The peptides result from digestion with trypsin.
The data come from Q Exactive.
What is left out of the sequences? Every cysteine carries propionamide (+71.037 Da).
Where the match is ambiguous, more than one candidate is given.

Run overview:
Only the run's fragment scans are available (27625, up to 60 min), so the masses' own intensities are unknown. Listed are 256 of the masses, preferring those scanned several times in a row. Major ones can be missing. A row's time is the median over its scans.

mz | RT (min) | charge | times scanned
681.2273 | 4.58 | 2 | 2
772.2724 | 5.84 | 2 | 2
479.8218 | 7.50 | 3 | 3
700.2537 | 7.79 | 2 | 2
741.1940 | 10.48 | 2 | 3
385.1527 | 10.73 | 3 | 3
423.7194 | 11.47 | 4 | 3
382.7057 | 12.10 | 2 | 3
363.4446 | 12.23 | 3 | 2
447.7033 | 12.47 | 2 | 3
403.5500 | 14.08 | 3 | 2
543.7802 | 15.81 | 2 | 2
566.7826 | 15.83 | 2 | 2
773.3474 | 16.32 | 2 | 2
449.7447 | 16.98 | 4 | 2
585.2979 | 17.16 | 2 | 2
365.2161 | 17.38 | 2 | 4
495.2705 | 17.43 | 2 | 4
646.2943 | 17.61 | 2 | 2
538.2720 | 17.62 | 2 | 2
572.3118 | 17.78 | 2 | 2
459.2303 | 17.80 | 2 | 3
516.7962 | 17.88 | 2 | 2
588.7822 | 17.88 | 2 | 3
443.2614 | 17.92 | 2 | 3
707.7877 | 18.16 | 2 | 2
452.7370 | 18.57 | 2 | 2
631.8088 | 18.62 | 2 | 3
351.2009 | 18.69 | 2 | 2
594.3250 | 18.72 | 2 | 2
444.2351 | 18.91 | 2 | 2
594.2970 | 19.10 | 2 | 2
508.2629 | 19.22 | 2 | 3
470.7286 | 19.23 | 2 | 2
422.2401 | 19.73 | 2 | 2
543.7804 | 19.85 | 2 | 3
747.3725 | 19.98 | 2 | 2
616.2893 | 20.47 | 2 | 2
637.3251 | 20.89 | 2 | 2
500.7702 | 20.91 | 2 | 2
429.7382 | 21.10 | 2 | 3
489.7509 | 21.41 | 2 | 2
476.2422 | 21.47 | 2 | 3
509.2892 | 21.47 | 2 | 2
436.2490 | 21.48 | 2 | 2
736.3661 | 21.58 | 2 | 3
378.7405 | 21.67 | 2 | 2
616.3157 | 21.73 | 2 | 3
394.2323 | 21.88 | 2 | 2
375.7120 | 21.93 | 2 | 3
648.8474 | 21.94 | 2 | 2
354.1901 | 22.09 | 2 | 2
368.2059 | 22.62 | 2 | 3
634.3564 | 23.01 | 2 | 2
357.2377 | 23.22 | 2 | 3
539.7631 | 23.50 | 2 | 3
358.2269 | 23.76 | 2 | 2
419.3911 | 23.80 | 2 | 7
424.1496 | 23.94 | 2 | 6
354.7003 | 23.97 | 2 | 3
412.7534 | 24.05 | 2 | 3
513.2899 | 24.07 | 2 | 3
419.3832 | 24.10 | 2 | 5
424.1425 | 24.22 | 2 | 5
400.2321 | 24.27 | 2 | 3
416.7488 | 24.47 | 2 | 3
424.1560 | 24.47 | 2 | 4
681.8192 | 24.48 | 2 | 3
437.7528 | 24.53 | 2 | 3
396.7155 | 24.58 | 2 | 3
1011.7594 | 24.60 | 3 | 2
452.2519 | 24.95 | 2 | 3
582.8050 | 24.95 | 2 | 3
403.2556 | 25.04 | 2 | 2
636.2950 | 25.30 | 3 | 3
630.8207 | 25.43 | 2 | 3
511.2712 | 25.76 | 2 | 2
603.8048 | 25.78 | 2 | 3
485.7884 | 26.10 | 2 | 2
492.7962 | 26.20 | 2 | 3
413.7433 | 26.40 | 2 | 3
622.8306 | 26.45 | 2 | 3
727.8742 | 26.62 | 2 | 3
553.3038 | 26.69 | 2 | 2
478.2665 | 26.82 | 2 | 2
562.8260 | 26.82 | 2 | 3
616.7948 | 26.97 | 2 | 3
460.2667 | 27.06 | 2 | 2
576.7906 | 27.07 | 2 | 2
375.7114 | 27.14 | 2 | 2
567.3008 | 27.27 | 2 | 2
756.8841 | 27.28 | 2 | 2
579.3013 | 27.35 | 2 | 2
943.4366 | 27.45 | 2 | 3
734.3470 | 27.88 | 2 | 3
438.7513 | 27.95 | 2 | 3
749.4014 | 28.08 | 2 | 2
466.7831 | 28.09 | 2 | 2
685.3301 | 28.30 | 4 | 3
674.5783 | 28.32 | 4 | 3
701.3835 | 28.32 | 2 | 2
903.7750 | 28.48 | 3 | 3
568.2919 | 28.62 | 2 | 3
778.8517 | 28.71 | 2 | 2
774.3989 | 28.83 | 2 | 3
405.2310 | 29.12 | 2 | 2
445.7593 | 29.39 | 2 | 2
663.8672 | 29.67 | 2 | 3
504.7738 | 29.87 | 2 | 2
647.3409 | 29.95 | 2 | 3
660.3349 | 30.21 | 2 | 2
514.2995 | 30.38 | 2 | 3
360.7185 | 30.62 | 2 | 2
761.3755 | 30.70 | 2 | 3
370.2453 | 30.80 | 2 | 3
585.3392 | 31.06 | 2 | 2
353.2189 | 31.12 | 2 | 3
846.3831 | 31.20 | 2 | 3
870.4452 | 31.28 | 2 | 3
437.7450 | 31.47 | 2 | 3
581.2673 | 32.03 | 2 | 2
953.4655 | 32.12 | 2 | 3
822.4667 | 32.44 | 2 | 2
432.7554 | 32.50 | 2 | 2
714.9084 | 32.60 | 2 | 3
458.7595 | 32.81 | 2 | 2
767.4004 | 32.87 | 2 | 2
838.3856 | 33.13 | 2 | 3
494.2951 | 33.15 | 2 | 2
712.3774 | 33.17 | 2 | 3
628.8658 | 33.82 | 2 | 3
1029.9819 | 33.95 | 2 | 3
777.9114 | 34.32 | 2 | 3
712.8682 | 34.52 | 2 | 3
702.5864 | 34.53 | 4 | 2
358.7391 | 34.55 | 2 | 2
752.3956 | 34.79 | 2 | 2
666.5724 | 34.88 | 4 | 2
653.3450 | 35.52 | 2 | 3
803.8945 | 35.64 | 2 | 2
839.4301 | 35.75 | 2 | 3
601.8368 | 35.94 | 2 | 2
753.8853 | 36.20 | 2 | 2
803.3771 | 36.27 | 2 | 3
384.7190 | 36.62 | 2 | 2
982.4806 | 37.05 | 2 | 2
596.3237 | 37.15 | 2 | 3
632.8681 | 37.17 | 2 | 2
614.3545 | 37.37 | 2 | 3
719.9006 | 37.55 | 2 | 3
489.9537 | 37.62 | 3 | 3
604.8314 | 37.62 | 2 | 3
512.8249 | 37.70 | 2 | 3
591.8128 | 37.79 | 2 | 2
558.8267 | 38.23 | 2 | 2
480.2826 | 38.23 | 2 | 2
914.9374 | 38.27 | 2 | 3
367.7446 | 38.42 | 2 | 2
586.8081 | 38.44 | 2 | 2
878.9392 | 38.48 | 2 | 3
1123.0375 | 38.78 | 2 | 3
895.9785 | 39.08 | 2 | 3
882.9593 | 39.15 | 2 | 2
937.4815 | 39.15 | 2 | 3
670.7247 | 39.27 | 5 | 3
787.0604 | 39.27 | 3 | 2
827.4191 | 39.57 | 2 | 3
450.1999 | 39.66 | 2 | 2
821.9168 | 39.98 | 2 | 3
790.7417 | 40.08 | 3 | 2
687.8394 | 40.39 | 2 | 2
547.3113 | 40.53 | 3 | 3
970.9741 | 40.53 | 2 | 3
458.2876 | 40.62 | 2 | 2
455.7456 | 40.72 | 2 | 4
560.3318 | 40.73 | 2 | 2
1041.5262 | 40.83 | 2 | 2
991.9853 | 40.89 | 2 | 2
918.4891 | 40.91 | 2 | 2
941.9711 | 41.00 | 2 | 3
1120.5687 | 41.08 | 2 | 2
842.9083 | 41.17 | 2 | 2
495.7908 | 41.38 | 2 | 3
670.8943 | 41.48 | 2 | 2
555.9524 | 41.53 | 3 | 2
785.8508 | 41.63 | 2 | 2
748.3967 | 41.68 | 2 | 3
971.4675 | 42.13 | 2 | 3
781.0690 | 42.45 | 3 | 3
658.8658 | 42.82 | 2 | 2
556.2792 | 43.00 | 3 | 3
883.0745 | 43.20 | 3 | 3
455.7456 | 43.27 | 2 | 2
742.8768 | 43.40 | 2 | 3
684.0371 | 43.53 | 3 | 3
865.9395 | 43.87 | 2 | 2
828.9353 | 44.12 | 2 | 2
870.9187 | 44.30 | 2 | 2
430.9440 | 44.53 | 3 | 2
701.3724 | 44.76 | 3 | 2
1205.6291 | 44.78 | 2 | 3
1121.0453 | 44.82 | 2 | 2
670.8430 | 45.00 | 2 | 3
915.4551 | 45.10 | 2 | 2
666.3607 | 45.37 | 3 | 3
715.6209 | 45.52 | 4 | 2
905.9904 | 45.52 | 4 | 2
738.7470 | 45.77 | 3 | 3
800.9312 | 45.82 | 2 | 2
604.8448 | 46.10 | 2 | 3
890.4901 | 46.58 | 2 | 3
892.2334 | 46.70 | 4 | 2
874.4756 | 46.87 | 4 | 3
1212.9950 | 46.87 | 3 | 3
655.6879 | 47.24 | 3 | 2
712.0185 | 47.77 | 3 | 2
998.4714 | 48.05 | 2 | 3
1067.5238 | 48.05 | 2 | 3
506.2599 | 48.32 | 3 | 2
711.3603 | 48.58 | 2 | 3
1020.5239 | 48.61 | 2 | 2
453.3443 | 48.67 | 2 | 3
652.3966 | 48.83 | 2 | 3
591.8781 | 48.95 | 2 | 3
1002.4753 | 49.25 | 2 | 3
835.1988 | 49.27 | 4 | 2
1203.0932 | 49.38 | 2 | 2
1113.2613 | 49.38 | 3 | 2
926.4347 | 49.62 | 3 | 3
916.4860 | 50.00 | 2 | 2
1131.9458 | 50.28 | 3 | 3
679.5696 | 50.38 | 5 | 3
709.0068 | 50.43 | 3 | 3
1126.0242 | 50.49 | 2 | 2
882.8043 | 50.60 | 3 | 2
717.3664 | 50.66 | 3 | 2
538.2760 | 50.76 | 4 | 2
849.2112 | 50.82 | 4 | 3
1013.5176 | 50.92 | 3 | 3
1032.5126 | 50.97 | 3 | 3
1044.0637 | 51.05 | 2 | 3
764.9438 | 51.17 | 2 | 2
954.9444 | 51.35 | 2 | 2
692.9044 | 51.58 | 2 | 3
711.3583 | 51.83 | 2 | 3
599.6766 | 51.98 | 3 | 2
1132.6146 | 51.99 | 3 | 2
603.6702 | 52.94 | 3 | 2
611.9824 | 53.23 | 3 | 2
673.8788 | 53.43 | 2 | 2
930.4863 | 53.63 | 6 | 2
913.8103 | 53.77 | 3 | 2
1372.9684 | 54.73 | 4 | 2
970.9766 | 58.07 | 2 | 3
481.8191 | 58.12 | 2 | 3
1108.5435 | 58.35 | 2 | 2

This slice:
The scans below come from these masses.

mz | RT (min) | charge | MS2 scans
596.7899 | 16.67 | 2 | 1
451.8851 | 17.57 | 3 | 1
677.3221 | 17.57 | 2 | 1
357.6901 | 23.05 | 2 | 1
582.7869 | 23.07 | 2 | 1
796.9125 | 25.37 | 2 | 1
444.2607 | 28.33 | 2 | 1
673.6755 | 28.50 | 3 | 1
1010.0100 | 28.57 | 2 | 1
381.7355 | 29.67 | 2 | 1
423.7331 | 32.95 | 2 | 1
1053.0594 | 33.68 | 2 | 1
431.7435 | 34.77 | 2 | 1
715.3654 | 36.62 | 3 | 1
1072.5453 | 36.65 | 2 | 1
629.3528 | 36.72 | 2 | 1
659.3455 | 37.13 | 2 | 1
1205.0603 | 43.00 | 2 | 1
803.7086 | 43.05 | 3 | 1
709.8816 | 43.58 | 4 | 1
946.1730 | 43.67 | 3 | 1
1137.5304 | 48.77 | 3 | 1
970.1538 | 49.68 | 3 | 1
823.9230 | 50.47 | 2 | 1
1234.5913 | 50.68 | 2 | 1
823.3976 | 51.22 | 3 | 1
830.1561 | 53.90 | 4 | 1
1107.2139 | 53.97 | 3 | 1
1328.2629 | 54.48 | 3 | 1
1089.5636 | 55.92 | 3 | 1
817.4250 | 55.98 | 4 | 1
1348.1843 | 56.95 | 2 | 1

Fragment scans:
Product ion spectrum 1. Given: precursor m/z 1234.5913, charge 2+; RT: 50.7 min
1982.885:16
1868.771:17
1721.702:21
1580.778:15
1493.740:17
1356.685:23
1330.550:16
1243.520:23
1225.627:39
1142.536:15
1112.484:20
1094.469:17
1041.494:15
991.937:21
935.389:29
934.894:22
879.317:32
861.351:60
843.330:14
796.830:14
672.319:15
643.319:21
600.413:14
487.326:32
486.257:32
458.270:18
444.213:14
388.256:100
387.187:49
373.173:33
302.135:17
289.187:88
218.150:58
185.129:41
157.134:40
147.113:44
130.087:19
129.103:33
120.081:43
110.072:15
Ranked matches:
1) AISDVADSESHMSFDEFLVVAAK: very high, 99%
Labelled peaks:
y4: 388.26
y3: 289.19
b16++: 861.35
y2: 218.15
b4: 387.19
y1: 147.11
F immonium: 120.08
b2: 185.13
a2: 157.13
internal SDVA: 373.17
y1-H2O: 129.10
b5: 486.26
y5: 487.33
b17++ 13C: 935.39
y12: 1356.69
b12: 1243.52
b17++: 934.89
b16: 1721.70
b11: 1112.48
y1-NH3: 130.09
internal SDV: 302.14
b11-H2O: 1094.47
y13: 1493.74
b17: 1868.77
b13: 1330.55
y19++: 1041.49
y14: 1580.78
H immonium: 110.07
b7: 672.32
y21++: 1142.54
b15++: 796.83
y6: 600.41

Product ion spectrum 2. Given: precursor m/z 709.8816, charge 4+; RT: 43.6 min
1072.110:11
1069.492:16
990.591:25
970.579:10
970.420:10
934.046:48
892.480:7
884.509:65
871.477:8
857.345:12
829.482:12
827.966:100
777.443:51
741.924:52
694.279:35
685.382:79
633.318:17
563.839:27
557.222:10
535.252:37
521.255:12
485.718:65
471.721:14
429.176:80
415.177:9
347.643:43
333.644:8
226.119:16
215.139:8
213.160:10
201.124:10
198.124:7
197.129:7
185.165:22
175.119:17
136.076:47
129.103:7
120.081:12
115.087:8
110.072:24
Ranked matches:
1) PQSDEHYLVITALGADRPGIVNTITR: very high, 99%
Labelled peaks:
y16++: 827.97
b7++: 429.18
y13++: 685.38
b8++: 485.72
y17++: 884.51
y14++: 741.92
y15++: 777.44
y18++: 934.05
Y immonium: 136.08
b6++: 347.64
b9++: 535.25
b6: 694.28
y10++: 563.84
y19++: 990.59
H immonium: 110.07
internal LV-CO: 185.17
y1: 175.12
b11-H2O++: 633.32
b2: 226.12
b9: 1069.49
b7: 857.35
y20++: 1072.11
b8: 970.42
b5: 557.22
internal LV: 213.16
internal IT: 215.14
internal IT-H2O: 197.13
a2: 198.12

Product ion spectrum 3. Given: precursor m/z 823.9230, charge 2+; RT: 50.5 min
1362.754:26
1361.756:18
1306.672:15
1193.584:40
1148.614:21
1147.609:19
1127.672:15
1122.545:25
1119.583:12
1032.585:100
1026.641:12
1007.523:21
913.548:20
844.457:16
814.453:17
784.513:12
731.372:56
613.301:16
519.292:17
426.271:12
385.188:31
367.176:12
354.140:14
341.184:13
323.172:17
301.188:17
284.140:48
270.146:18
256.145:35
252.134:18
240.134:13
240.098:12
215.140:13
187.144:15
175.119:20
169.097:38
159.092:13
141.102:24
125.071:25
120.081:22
Ranked matches:
1) APATLADYLPDAFGPK: very high, 99%
Labelled peaks:
y7: 731.37
y11: 1193.58
b2: 169.10
y10: 1122.55
a2: 141.10
F immonium: 120.08
y9: 1007.52
internal PAT: 270.15
internal PAT-H2O: 252.13
b4-H2O: 323.17
y5: 519.29
y3: 301.19
y8: 844.46
y12: 1306.67
b4: 341.18
b3: 240.13

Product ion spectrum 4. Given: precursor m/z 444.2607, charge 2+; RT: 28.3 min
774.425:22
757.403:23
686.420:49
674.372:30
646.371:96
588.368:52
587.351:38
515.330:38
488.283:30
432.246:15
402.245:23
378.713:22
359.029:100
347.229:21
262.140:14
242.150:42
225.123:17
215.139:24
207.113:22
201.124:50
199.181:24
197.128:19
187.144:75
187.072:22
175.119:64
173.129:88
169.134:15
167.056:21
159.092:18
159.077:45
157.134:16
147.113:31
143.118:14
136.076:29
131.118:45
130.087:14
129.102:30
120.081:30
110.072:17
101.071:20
Ranked matches:
1) DAIIQSLK: low, 55%
Labelled peaks:
y5: 588.37
a2: 159.08
y1: 147.11
y1-H2O: 129.10
b2: 187.07
y3: 347.23
Q immonium: 101.07
y1-NH3: 130.09

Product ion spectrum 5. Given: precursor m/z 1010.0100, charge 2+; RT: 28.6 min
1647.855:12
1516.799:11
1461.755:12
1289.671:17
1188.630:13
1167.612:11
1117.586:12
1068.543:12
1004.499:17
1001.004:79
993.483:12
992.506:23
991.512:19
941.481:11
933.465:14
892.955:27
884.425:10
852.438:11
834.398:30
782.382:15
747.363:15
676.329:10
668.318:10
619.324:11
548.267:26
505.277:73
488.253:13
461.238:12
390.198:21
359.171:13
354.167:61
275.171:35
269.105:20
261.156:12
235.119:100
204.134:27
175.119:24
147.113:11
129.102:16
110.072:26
Ranked matches:
1) HPHMNITALAVSAQSADAGK: very high, 99%
Labelled peaks:
b2: 235.12
precursor-H2O++: 1001.00
b3-H2O: 354.17
y3: 275.17
y9: 834.40
y18++: 892.96
y2: 204.13
H immonium: 110.07
y6: 548.27
y4: 390.20
internal HM: 269.11
y11: 1004.50
y14: 1289.67
y1-H2O: 129.10
y8: 747.36
y10: 933.47
y13: 1188.63
b10-H2O: 1068.54
y5: 461.24
y12: 1117.59
y16: 1516.80
y19++: 941.48
y1: 147.11
b11-H2O: 1167.61
b8-H2O: 884.43
y7: 676.33

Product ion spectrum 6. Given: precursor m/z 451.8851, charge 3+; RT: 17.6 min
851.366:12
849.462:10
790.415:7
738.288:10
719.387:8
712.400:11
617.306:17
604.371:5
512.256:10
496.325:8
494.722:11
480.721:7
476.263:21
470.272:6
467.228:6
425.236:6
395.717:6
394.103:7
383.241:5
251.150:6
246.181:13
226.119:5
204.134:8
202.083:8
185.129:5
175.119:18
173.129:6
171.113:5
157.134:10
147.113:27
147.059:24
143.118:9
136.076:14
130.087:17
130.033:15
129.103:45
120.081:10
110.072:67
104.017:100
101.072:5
Ranked matches:
1) CGVCHTDLHVK: very high, 99%
Labelled peaks:
H immonium: 110.07
y1-H2O: 129.10
y1: 147.11
a1: 147.06
y1-NH3: 130.09
y2: 246.18
y6: 712.40
y8++: 512.26
y7: 849.46
y4: 496.33
y7++: 425.24
internal HTDL: 467.23
y3: 383.24

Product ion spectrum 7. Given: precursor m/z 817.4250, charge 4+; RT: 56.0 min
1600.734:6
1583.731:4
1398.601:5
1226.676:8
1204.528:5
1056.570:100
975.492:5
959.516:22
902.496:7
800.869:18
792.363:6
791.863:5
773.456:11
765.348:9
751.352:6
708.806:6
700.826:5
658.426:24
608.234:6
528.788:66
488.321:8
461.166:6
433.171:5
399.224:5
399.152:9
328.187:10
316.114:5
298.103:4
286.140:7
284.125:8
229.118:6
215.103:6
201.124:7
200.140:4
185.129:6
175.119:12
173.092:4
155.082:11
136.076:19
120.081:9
Ranked matches:
1) EADYFLQEHAPDIAIVDLGLPGEDGLSLIR: high, 90%
Labelled peaks:
y10: 1056.57
y10++: 528.79
y6: 658.43
y9: 959.52
Y immonium: 136.08
b14++: 800.87
y1: 175.12
y7: 773.46
internal PG: 155.08
internal IVD: 328.19
internal PGED: 399.15
b13++: 765.35
F immonium: 120.08
internal APD: 284.13
y12: 1226.68
y4: 488.32
internal LS: 201.12
y8: 902.50
internal DLG: 286.14
internal IA: 185.13
b4-H2O: 461.17
b14: 1600.73
b14-H2O++ 13C: 792.36
b12++: 708.81
b5-H2O: 608.23
internal DI: 229.12
internal VD: 215.10
internal AIVD: 399.22
b3: 316.11
b10: 1204.53
b14-H2O++: 791.86
b12-H2O: 1398.60
a2: 173.09
b3-H2O: 298.10

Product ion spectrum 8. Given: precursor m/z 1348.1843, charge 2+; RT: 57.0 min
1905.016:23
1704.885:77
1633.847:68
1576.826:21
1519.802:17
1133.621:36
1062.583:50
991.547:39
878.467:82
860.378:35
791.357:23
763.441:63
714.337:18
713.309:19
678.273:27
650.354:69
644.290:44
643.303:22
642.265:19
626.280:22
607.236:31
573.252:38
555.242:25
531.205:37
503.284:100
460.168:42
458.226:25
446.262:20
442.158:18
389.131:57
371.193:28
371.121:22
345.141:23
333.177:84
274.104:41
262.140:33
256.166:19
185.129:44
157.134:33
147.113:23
Ranked matches:
1) AIADSDAFSIAGGGDTLAAIDLFGIADK: very high, 99%
Labelled peaks:
y5: 503.28
y3: 333.18
y8: 878.47
y18: 1704.89
y6: 650.35
y17: 1633.85
y7: 763.44
internal ADSD: 389.13
y10: 1062.58
b7: 644.29
b2: 185.13
internal ADS: 274.10
y9: 991.55
b6: 573.25
y11: 1133.62
b9-H2O: 860.38
a2: 157.13
y2: 262.14
b4: 371.19
b5: 458.23
b6-H2O: 555.24
y1: 147.11
b8: 791.36
y20: 1905.02
b7-H2O: 626.28
y16: 1576.83
y4: 446.26
b3: 256.17
y15: 1519.80

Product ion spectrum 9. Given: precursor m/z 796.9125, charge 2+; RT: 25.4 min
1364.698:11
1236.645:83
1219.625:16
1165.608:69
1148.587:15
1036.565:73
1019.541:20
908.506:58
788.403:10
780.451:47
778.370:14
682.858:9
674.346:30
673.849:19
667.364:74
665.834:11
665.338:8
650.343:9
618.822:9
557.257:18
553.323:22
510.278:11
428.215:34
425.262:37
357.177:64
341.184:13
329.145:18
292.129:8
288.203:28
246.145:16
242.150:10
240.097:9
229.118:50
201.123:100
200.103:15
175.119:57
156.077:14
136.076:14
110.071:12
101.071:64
Ranked matches:
1) DLQAEQQINQHIR: very high, 99%
Labelled peaks:
a2: 201.12
y10: 1236.65
y5: 667.36
y8: 1036.57
y9: 1165.61
Q immonium: 101.07
b3: 357.18
y7: 908.51
y1: 175.12
b2: 229.12
y6: 780.45
y3: 425.26
b4: 428.22
y11-NH3++: 674.35
y2: 288.20
y4: 553.32
y8-NH3: 1019.54
y11-H2O++: 673.85
internal QAE: 329.15
b5: 557.26
y10-NH3: 1219.63
y9-NH3: 1148.59
internal QA: 200.10
H immonium: 110.07
y11: 1364.70
y8-NH3++: 510.28
internal LQ: 242.15
precursor-NH3++: 788.40
y11++: 682.86
y10++: 618.82
y5-NH3: 650.34

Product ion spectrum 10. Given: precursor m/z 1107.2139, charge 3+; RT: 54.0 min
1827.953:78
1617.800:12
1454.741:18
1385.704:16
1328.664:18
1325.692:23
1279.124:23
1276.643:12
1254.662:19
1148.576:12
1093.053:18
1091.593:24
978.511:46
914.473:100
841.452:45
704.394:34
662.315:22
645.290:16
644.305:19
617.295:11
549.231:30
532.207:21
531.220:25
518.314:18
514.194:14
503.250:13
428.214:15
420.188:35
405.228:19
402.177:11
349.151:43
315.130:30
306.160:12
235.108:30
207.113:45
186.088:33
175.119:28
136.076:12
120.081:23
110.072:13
Ranked matches:
1) SFNAELVDEQGNSVPLYEAYLHHWIVMR picked at isotope +2: very high, 99%
Labelled peaks:
y14++: 914.47
y14: 1827.95
y7: 978.51
y6: 841.45
a2: 207.11
b3: 349.15
b4: 420.19
y5: 704.39
internal NA: 186.09
b5: 549.23
b2: 235.11
internal NAE: 315.13
y1: 175.12
b5-H2O: 531.22
y8: 1091.59
y21++: 1279.12
F immonium: 120.08
y10: 1325.69
b6: 662.32
b5-NH3: 532.21
y3: 405.23
y9: 1254.66
b6-H2O: 644.31
y11: 1454.74
y18++: 1093.05
y22++: 1328.66
y4: 518.31
b6-NH3: 645.29
internal NAEL: 428.21
internal PLYE: 503.25
H immonium: 110.07
Y immonium: 136.08
y19-NH3++: 1148.58
y12: 1617.80
y2: 306.16
b4-H2O: 402.18

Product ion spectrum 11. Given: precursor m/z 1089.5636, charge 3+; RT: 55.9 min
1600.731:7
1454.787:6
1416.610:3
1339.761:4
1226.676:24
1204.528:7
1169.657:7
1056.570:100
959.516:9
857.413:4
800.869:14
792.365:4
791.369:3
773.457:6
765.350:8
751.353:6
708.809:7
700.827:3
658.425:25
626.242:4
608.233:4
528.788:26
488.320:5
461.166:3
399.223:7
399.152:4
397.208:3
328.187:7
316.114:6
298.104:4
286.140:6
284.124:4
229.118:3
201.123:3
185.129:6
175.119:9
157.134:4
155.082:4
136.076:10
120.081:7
The same neutral mass as scan 7, at another charge and at about the same time. Shared peaks include scan 7's y1, y4, y6, y7, y9, y10, y10++ and y12.
Ranked matches:
1) EADYFLQEHAPDIAIVDLGLPGEDGLSLIR: very high, 99%
Labelled peaks:
y10: 1056.57
y10++: 528.79
y6: 658.43
y12: 1226.68
b14++: 800.87
Y immonium: 136.08
y1: 175.12
y9: 959.52
b13++: 765.35
internal IVD: 328.19
b10: 1204.53
F immonium: 120.08
b12++: 708.81
y11: 1169.66
b14: 1600.73
internal AIVD: 399.22
y7: 773.46
internal IA: 185.13
y14: 1454.79
b3: 316.11
internal DLG: 286.14
y4: 488.32
internal IA-CO: 157.13
y13: 1339.76
internal PGED: 399.15
b3-H2O: 298.10
b15++: 857.41
b5-H2O: 608.23
internal PG: 155.08
internal APD: 284.12
b5: 626.24
b4-H2O: 461.17
internal DI: 229.12
internal APDI: 397.21
b12: 1416.61
internal LS: 201.12

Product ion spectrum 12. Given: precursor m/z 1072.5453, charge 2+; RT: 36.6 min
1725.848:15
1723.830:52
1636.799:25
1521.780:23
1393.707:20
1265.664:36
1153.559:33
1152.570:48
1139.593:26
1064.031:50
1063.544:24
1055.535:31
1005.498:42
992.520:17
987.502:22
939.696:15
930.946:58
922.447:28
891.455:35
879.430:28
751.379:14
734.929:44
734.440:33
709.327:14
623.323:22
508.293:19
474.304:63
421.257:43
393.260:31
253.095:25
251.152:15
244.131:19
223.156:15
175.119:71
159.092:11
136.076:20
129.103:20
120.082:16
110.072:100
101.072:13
Ranked matches:
1) GLLHSDQQLFNGGSTDSIVR: very high, 99%
Labelled peaks:
H immonium: 110.07
y1: 175.12
y4: 474.30
y17++: 930.95
y16: 1723.83
precursor-NH3++: 1064.03
y11: 1152.57
b4: 421.26
y10: 1005.50
y12: 1265.66
y9: 891.46
a4: 393.26
b8: 879.43
y17-NH3++: 922.45
b10: 1139.59
y15: 1636.80
precursor-H2O++: 1063.54
y14: 1521.78
b6: 623.32
y18++: 987.50
y13: 1393.71
b5: 508.29
b9: 992.52
F immonium: 120.08
internal LH: 251.15
internal LH-CO: 223.16
b7: 751.38
Q immonium: 101.07

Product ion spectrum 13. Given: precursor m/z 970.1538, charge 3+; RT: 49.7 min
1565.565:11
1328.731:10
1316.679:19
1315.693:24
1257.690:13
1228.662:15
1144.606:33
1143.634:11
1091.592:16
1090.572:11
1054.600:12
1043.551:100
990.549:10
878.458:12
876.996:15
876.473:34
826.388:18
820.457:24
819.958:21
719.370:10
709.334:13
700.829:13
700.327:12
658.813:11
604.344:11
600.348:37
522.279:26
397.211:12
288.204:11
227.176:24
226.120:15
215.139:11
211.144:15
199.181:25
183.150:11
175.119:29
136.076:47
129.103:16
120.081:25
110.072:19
Ranked matches:
1) DKTDTHSAFAELTYALTPQVDVTAASR: high, 90%
Labelled peaks:
y10: 1043.55
Y immonium: 136.08
y11: 1144.61
y1: 175.12
y10++: 522.28
F immonium: 120.08
H immonium: 110.07
b15++: 826.39
b2-H2O: 226.12
b13-NH3++: 700.83
y12: 1257.69
b13++: 709.33
b13-H2O++: 700.33
internal LT: 215.14
b12++: 658.81
y6: 604.34
y7: 719.37
y13: 1328.73

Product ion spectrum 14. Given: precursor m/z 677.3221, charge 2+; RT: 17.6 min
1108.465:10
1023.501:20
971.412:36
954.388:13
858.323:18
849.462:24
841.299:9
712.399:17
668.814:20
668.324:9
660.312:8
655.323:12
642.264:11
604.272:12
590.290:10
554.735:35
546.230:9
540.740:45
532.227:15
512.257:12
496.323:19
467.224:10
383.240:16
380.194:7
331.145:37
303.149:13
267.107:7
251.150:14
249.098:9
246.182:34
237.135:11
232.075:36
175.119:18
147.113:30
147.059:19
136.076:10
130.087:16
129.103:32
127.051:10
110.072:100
The same neutral mass as scan 6, in a different charge state and at about the same time. The peaks in common include scan 6's y1, y2, y3, y4, y6, y7 and y8++.
Ranked matches:
1) CGVCHTDLHVK: very high, 99%
Labelled peaks:
H immonium: 110.07
b3: 331.15
b2: 232.08
b8: 971.41
b9++: 554.74
y2: 246.18
y1-H2O: 129.10
y1: 147.11
y7: 849.46
precursor-NH3++: 668.81
y8: 1023.50
a1: 147.06
y4: 496.32
b7: 858.32
y6: 712.40
y1-NH3: 130.09
y3: 383.24
internal LH: 251.15
a3: 303.15
y8++: 512.26
b10++: 604.27
internal HV: 237.14
b9: 1108.47
internal HTDL: 467.22
precursor-H2O++: 668.32

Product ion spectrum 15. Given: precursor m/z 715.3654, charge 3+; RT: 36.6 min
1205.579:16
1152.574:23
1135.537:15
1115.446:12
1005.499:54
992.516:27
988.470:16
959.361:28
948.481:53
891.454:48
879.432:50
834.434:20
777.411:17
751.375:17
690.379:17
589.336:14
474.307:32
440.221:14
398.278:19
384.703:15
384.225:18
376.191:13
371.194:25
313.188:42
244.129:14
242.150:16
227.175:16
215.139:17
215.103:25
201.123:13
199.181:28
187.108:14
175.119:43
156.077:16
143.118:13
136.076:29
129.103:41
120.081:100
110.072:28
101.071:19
The same neutral mass as scan 12, at another charge and at about the same time. Shared peaks include scan 12's b7, b8, b9, y1, y4, y9, y10 and y11.
Ranked matches:
1) GLLHSDQQLFNGGSTDSIVR: very high, 99%
Labelled peaks:
F immonium: 120.08
y10: 1005.50
b8: 879.43
y9: 891.45
y1: 175.12
y4: 474.31
internal LL-CO: 199.18
H immonium: 110.07
b9: 992.52
y11: 1152.57
y8: 834.43
Q immonium: 101.07
y6: 690.38
b7: 751.38
y7: 777.41
internal QL: 242.15
internal LL: 227.18
y10-NH3: 988.47
y11-NH3: 1135.54
b8++: 440.22
y5: 589.34
b7++: 376.19
internal SI: 201.12
a2: 143.12

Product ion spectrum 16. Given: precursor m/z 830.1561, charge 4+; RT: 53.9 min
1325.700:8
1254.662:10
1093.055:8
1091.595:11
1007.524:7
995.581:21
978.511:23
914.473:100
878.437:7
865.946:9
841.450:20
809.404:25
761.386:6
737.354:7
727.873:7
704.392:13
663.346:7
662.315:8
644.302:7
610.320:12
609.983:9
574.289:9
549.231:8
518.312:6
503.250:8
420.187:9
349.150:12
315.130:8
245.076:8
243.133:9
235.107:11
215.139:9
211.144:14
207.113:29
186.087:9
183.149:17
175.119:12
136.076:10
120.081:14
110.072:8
Ranked matches:
1) SFNAELVDEQGNSVPLYEAYLHHWIVMR: very high, 99%
Labelled peaks:
y14++: 914.47
a2: 207.11
y12++: 809.40
y7: 978.51
y6: 841.45
internal PL-CO: 183.15
internal PL: 211.14
F immonium: 120.08
y5: 704.39
y14+++ 13C: 610.32
b3: 349.15
y1: 175.12
y8: 1091.60
b2: 235.11
Y immonium: 136.08
y9: 1254.66
b4: 420.19
internal NA: 186.09
internal EL: 243.13
internal LHHW: 574.29
internal EL-CO: 215.14
y14+++: 609.98
y13++: 865.95
internal NAE: 315.13
b5: 549.23
y10: 1325.70
y18++: 1093.06
H immonium: 110.07
b6: 662.32
internal PLYE: 503.25
internal DE: 245.08
y11++: 727.87
b6-H2O: 644.30
internal PLYEAY: 737.35
y16++: 1007.52
y10++: 663.35
y4: 518.31
b7: 761.39

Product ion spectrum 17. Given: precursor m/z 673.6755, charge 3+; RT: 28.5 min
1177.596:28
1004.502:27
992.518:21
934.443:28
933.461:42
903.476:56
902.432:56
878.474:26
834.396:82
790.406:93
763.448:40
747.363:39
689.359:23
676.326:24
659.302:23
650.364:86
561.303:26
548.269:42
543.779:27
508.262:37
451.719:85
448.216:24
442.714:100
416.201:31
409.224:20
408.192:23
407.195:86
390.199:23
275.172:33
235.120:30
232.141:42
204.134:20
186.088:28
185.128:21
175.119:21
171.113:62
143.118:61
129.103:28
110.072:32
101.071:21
Same neutral mass as scan 5, in a different charge state and at about the same time. Shared peaks include that scan's y3, y4, y6, y7, y8, y9, y10 and y11.
Ranked matches:
1) HPHMNITALAVSAQSADAGK: very high, 99%
Labelled peaks:
b8-H2O++: 442.71
b7-H2O++: 407.20
b8++: 451.72
y9: 834.40
internal AV: 171.11
internal AV-CO: 143.12
b8: 902.43
y6: 548.27
y10: 933.46
y8: 747.36
b9++: 508.26
y3: 275.17
H immonium: 110.07
b7++: 416.20
b2: 235.12
y1-H2O: 129.10
y11: 1004.50
b10++: 543.78
y7: 676.33
y7-NH3: 659.30
y4: 390.20
internal AL: 185.13
Q immonium: 101.07
y2: 204.13

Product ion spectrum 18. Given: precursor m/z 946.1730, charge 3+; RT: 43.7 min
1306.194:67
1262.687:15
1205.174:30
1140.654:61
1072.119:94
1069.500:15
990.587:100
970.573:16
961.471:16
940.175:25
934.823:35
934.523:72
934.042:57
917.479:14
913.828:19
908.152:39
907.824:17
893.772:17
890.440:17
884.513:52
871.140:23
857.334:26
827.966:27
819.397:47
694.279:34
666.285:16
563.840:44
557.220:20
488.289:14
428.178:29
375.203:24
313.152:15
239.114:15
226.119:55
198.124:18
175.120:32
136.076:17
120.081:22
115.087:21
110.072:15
Same neutral mass as scan 2, in a different charge state and at about the same time. Recurring here: scan 2's b9, y1, y10++, y16++, y17++, y18++, y19++ and y20++.
Ranked matches:
1) PQSDEHYLVITALGADRPGIVNTITR: high, 90%
Labelled peaks:
y19++: 990.59
y20++: 1072.12
y24++: 1306.19
y21++: 1140.65
y18++: 934.04
b2: 226.12
y17++: 884.51
y10++: 563.84
b6: 694.28
y1: 175.12
y22++: 1205.17
b4: 428.18
y16++: 827.97
b7: 857.33
precursor-H2O+++: 940.18
y24+++: 871.14
b5: 557.22
y25+++: 913.83
a2: 198.12
Y immonium: 136.08
y9: 970.57
a6: 666.29
b9: 1069.50
y23++: 1262.69
b3: 313.15
H immonium: 110.07

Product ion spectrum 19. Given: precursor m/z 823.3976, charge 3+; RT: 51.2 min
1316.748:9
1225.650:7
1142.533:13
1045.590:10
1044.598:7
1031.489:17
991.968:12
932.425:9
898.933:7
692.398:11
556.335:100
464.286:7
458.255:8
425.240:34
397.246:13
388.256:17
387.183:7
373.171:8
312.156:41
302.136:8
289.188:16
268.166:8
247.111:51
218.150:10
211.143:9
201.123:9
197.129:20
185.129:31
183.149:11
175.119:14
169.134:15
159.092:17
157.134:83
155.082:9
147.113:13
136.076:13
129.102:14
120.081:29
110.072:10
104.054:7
The same neutral mass as scan 1, at another charge. Shared peaks include scan 1's b2, y1, y2, y3, y4 and y21++.
Ranked matches:
1) AISDVADSESHMSFDEFLVVAAK: high, 90%
Labelled peaks:
a2: 157.13
b2: 185.13
F immonium: 120.08
y4: 388.26
y3: 289.19
y1-H2O: 129.10
y1: 147.11
y21++: 1142.53
y18++: 991.97
H immonium: 110.07
y2: 218.15
y2-NH3: 201.12
internal SDV: 302.14
internal SDVA: 373.17
y11: 1225.65
y16++: 898.93
M immonium: 104.05

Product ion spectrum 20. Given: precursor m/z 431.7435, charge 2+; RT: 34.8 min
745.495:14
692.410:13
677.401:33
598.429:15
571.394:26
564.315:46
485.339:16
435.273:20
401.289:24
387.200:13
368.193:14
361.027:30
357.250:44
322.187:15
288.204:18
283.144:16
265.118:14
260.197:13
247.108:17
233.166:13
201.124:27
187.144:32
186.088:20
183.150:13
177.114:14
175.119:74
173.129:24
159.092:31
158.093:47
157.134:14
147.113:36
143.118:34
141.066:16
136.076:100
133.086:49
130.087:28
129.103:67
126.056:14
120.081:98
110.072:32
Ranked matches:
1) NAIELFR: very high, 98%
Labelled peaks:
F immonium: 120.08
y1: 175.12
a2: 158.09
y4: 564.32
y5: 677.40
b2: 186.09
y3: 435.27
y2: 322.19

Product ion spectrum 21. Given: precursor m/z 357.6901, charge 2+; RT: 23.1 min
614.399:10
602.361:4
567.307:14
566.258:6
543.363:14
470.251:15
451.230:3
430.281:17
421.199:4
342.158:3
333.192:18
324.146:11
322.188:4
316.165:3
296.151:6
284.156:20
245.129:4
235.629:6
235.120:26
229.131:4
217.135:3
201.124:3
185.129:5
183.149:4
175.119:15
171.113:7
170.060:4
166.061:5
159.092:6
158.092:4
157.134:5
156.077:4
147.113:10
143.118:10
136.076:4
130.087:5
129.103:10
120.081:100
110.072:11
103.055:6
Ranked matches: no confident match

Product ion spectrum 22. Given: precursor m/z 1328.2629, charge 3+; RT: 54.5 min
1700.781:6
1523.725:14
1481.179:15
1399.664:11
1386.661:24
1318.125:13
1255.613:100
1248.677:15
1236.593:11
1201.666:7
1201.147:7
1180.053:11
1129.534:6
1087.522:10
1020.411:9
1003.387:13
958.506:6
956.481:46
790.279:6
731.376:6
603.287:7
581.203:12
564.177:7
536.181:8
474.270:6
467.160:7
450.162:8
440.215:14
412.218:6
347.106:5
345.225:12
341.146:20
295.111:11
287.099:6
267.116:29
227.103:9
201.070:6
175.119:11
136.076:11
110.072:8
Ranked matches:
1) MYGDAQENIYYYLTTLNENYHMPAMPQGAEEGIR: very high, 99%
Labelled peaks:
y12: 1255.61
y9: 956.48
a2: 267.12
y13: 1386.66
y25++: 1481.18
y14: 1523.73
y23++: 1318.13
y3: 345.23
b2: 295.11
Y immonium: 136.08
y1: 175.12
y22++: 1236.59
y21++: 1180.05
y24++: 1399.66
y10: 1087.52
H immonium: 110.07
internal IYYY: 603.29
b4: 467.16
y7: 731.38
y4: 474.27
y20++: 1129.53

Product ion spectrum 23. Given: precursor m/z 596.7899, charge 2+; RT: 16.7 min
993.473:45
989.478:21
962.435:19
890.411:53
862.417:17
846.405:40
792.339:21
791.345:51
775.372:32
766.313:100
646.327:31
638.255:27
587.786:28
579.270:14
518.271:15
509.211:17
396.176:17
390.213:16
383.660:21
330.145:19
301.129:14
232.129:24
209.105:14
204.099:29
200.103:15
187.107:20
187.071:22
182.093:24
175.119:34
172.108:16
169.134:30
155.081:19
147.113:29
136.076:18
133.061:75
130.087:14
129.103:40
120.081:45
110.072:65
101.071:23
Ranked matches:
1) QAFAEQQSQR: very high, 99%
Labelled peaks:
b8: 890.41
F immonium: 120.08
y8: 993.47
y7: 846.41
y1: 175.12
y6: 775.37
y5: 646.33
precursor-H2O++: 587.79
b2-H2O: 182.09
a1: 101.07
b3-NH3: 330.15
a2: 172.11
y3: 390.21
y4: 518.27
b2: 200.10

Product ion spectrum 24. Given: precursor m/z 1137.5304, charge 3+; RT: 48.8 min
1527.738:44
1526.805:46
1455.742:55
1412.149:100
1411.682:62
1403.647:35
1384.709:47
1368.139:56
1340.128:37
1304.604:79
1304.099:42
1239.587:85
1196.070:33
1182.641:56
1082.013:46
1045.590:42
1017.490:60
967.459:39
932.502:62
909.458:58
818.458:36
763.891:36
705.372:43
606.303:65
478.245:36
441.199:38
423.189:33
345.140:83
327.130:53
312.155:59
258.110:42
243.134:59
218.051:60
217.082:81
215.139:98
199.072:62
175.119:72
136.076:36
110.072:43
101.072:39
Ranked matches:
1) ELSEQSGAESDLETDYQAASDHLNLVQTAMR picked at isotope +2: very high, 98%
Labelled peaks:
a2: 215.14
y22++: 1239.59
internal SEQ: 345.14
internal SE: 217.08
y23++ 13C: 1304.60
y1: 175.12
y5: 606.30
internal SE-H2O: 199.07
y8: 932.50
y18++: 1017.49
b2: 243.13
b3-H2O: 312.16
y16++: 909.46
y10: 1182.64
y25++: 1368.14
y13: 1455.74
internal SEQ-H2O: 327.13
y12: 1384.71
y19++: 1082.01
y6: 705.37
H immonium: 110.07
y23++: 1304.10
internal EQ: 258.11
y9: 1045.59
Q immonium: 101.07
b4-H2O: 441.20
y7: 818.46
y14++: 763.89
y4: 478.25
Y immonium: 136.08
y21++: 1196.07

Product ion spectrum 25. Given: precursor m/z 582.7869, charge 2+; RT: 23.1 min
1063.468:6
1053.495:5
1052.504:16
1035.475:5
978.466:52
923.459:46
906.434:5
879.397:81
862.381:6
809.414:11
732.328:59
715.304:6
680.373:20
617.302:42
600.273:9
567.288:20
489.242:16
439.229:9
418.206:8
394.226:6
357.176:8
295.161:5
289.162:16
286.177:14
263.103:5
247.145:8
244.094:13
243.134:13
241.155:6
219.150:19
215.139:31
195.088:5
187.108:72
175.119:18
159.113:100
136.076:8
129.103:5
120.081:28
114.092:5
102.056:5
Ranked matches:
1) SVVFDQAENR: very high, 99%
Labelled peaks:
a2: 159.11
y7: 879.40
b2: 187.11
y6: 732.33
y8: 978.47
y5: 617.30
F immonium: 120.08
internal VF-CO: 219.15
y1: 175.12
y2: 289.16
y4: 489.24
b3: 286.18
internal DQ: 244.09
y5-NH3: 600.27
y3: 418.21
internal VF: 247.15
y6-NH3: 715.30
E immonium: 102.06
internal FD: 263.10

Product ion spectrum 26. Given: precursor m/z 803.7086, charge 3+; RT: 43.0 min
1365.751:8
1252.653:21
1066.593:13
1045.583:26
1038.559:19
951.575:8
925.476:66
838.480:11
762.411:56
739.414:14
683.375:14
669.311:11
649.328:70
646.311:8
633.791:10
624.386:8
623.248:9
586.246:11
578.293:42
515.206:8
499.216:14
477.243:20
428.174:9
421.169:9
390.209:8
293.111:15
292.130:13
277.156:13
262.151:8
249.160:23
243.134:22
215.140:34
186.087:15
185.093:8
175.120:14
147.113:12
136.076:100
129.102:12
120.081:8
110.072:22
Ranked matches:
1) GAYEMAYSPSENALYLATSQSR: very high, 99%
Labelled peaks:
Y immonium: 136.08
y6: 649.33
y8: 925.48
y7: 762.41
y5: 578.29
internal LY-CO: 249.16
y4: 477.24
y9: 1038.56
internal NA: 186.09
internal YE: 293.11
internal PSENA: 499.22
y1: 175.12
internal LY: 277.16
b3: 292.13
b6: 623.25
b4: 421.17
internal SP: 185.09
y2: 262.15
y3: 390.21

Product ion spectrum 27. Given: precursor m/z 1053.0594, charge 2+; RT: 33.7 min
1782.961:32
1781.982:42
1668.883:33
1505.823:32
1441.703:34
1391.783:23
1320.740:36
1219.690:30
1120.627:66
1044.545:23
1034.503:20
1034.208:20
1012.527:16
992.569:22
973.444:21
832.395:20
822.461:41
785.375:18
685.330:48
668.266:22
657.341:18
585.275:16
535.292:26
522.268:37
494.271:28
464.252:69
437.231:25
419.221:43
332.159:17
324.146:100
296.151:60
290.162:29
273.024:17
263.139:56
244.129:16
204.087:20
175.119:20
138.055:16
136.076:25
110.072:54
Ranked matches:
1) HWLYNATVGAGLPVNHTVR: very high, 99%
Labelled peaks:
b2: 324.15
y11: 1120.63
a2: 296.15
H immonium: 110.07
b3-H2O: 419.22
y17: 1781.98
y7: 822.46
y13: 1320.74
y16: 1668.88
y15: 1505.82
y12: 1219.69
Y immonium: 136.08
b3: 437.23
y14: 1391.78
precursor-NH3++: 1044.55
y9: 992.57
y1: 175.12
b6: 785.38

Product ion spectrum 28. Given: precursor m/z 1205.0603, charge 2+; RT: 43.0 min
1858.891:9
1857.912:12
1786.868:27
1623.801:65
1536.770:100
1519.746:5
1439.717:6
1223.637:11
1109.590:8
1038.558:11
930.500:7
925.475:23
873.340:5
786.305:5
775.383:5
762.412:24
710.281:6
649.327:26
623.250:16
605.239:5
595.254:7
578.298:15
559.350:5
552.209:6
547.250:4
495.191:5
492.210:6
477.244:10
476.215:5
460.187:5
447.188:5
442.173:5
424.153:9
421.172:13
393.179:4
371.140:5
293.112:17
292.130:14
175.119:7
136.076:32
The same neutral mass as scan 26, at another charge and at about the same time. The peaks in common include that scan's b4, b6, y1, y4, y6, y7, y8 and y9.
Ranked matches:
1) GAYEMAYSPSENALYLATSQSR: very high, 99%
Labelled peaks:
y14: 1536.77
y15: 1623.80
Y immonium: 136.08
y16: 1786.87
y6: 649.33
y7: 762.41
y8: 925.48
internal YE: 293.11
b6: 623.25
b3: 292.13
b4: 421.17
y17: 1857.91
y9: 1038.56
y11: 1223.64
y4: 477.24
internal YEM: 424.15
y10: 1109.59
a6: 595.25
y1: 175.12
b5: 552.21
y13: 1439.72
b7: 786.31
internal AYEM: 495.19
y14-NH3: 1519.75
b8: 873.34
b6-H2O: 605.24
a4: 393.18

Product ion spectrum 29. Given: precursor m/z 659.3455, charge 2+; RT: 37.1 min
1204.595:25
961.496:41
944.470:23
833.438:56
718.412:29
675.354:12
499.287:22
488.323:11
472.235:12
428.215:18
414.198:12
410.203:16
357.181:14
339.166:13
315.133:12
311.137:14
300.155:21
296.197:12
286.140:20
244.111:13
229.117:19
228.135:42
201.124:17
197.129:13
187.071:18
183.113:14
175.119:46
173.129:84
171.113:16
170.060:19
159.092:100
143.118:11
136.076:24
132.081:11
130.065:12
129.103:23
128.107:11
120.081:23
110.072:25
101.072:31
Ranked matches:
1) IGWQDTETVLR: very high, 99%
Labelled peaks:
W immonium: 159.09
y7: 833.44
y1: 175.12
y8: 961.50
Q immonium: 101.07
y6: 718.41
y10: 1204.60
y8-NH3: 944.47
b2: 171.11
y4: 488.32
a2: 143.12

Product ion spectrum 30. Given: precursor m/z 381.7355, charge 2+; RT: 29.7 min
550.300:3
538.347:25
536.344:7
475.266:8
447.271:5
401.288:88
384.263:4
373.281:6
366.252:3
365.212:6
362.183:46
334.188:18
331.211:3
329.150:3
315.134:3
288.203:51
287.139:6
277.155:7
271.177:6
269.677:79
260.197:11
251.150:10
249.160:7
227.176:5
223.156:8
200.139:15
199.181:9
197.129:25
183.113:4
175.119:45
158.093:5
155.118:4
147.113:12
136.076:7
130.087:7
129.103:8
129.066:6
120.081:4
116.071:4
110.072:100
Ranked matches: no reliable match

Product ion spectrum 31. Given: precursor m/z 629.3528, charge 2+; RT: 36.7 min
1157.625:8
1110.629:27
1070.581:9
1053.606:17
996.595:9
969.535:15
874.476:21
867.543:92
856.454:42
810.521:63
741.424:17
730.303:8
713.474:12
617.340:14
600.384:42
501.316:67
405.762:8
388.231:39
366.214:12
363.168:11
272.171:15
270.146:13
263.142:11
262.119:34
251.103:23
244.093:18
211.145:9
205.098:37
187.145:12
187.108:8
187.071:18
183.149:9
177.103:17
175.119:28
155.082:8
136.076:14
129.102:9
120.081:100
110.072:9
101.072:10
Ranked matches:
1) FGGEGPLVIGGVR: very high, 99%
Labelled peaks:
F immonium: 120.08
y9: 867.54
y5: 501.32
y8: 810.52
y6: 600.38
y4: 388.23
b2: 205.10
b3: 262.12
y1: 175.12
y12: 1110.63
internal GE: 187.07
internal GGE: 244.09
a2: 177.10
y11: 1053.61
y7: 713.47
y10: 996.60
internal PL: 211.15
internal PL-CO: 183.15
y8++: 405.76
internal GP: 155.08

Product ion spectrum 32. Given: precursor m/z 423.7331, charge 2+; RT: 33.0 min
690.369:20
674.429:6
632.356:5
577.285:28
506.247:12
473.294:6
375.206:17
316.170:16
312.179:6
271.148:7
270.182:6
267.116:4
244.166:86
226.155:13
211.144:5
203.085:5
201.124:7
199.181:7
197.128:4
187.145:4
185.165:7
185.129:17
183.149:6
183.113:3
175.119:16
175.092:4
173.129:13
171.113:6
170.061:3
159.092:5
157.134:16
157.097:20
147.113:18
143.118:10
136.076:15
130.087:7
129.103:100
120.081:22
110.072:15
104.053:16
Ranked matches:
1) GVLAMMPK: very high, 99%
Labelled peaks:
a2: 129.10
y2: 244.17
y5: 577.29
y6: 690.37
b2: 157.10
y1: 147.11
internal LA: 185.13
y3: 375.21
internal LAM: 316.17
internal LA-CO: 157.13
M immonium: 104.05
y2-H2O: 226.16
y4: 506.25
y1-NH3: 130.09
b3: 270.18
internal AM: 203.09
internal AM-CO: 175.09

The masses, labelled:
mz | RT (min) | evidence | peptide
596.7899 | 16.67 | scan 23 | QAFAEQQSQR
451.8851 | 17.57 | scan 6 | CGVCHTDLHVK
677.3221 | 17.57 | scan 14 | CGVCHTDLHVK
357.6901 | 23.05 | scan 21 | unassigned
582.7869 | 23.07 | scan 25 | SVVFDQAENR
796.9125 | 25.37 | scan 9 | DLQAEQQINQHIR
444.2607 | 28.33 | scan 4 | DAIIQSLK (uncertain)
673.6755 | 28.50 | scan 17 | HPHMNITALAVSAQSADAGK
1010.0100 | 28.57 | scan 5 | HPHMNITALAVSAQSADAGK
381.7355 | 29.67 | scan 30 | unassigned
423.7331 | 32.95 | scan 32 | GVLAMMPK
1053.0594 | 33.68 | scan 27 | HWLYNATVGAGLPVNHTVR
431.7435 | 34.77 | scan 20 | NAIELFR
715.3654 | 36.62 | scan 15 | GLLHSDQQLFNGGSTDSIVR
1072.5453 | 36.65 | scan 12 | GLLHSDQQLFNGGSTDSIVR
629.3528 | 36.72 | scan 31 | FGGEGPLVIGGVR
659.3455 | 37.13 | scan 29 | IGWQDTETVLR
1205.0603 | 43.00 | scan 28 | GAYEMAYSPSENALYLATSQSR
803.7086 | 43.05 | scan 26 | GAYEMAYSPSENALYLATSQSR
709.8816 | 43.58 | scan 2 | PQSDEHYLVITALGADRPGIVNTITR
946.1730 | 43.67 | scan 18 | PQSDEHYLVITALGADRPGIVNTITR
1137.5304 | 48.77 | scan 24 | ELSEQSGAESDLETDYQAASDHLNLVQTAMR picked at isotope +2
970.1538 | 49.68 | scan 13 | DKTDTHSAFAELTYALTPQVDVTAASR
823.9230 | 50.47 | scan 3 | APATLADYLPDAFGPK
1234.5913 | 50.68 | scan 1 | AISDVADSESHMSFDEFLVVAAK
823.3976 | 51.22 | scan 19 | AISDVADSESHMSFDEFLVVAAK
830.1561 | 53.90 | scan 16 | SFNAELVDEQGNSVPLYEAYLHHWIVMR
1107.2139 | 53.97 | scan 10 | SFNAELVDEQGNSVPLYEAYLHHWIVMR picked at isotope +2
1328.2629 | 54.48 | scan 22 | MYGDAQENIYYYLTTLNENYHMPAMPQGAEEGIR
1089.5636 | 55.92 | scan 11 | EADYFLQEHAPDIAIVDLGLPGEDGLSLIR
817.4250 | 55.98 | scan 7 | EADYFLQEHAPDIAIVDLGLPGEDGLSLIR
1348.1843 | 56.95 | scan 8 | AIADSDAFSIAGGGDTLAAIDLFGIADK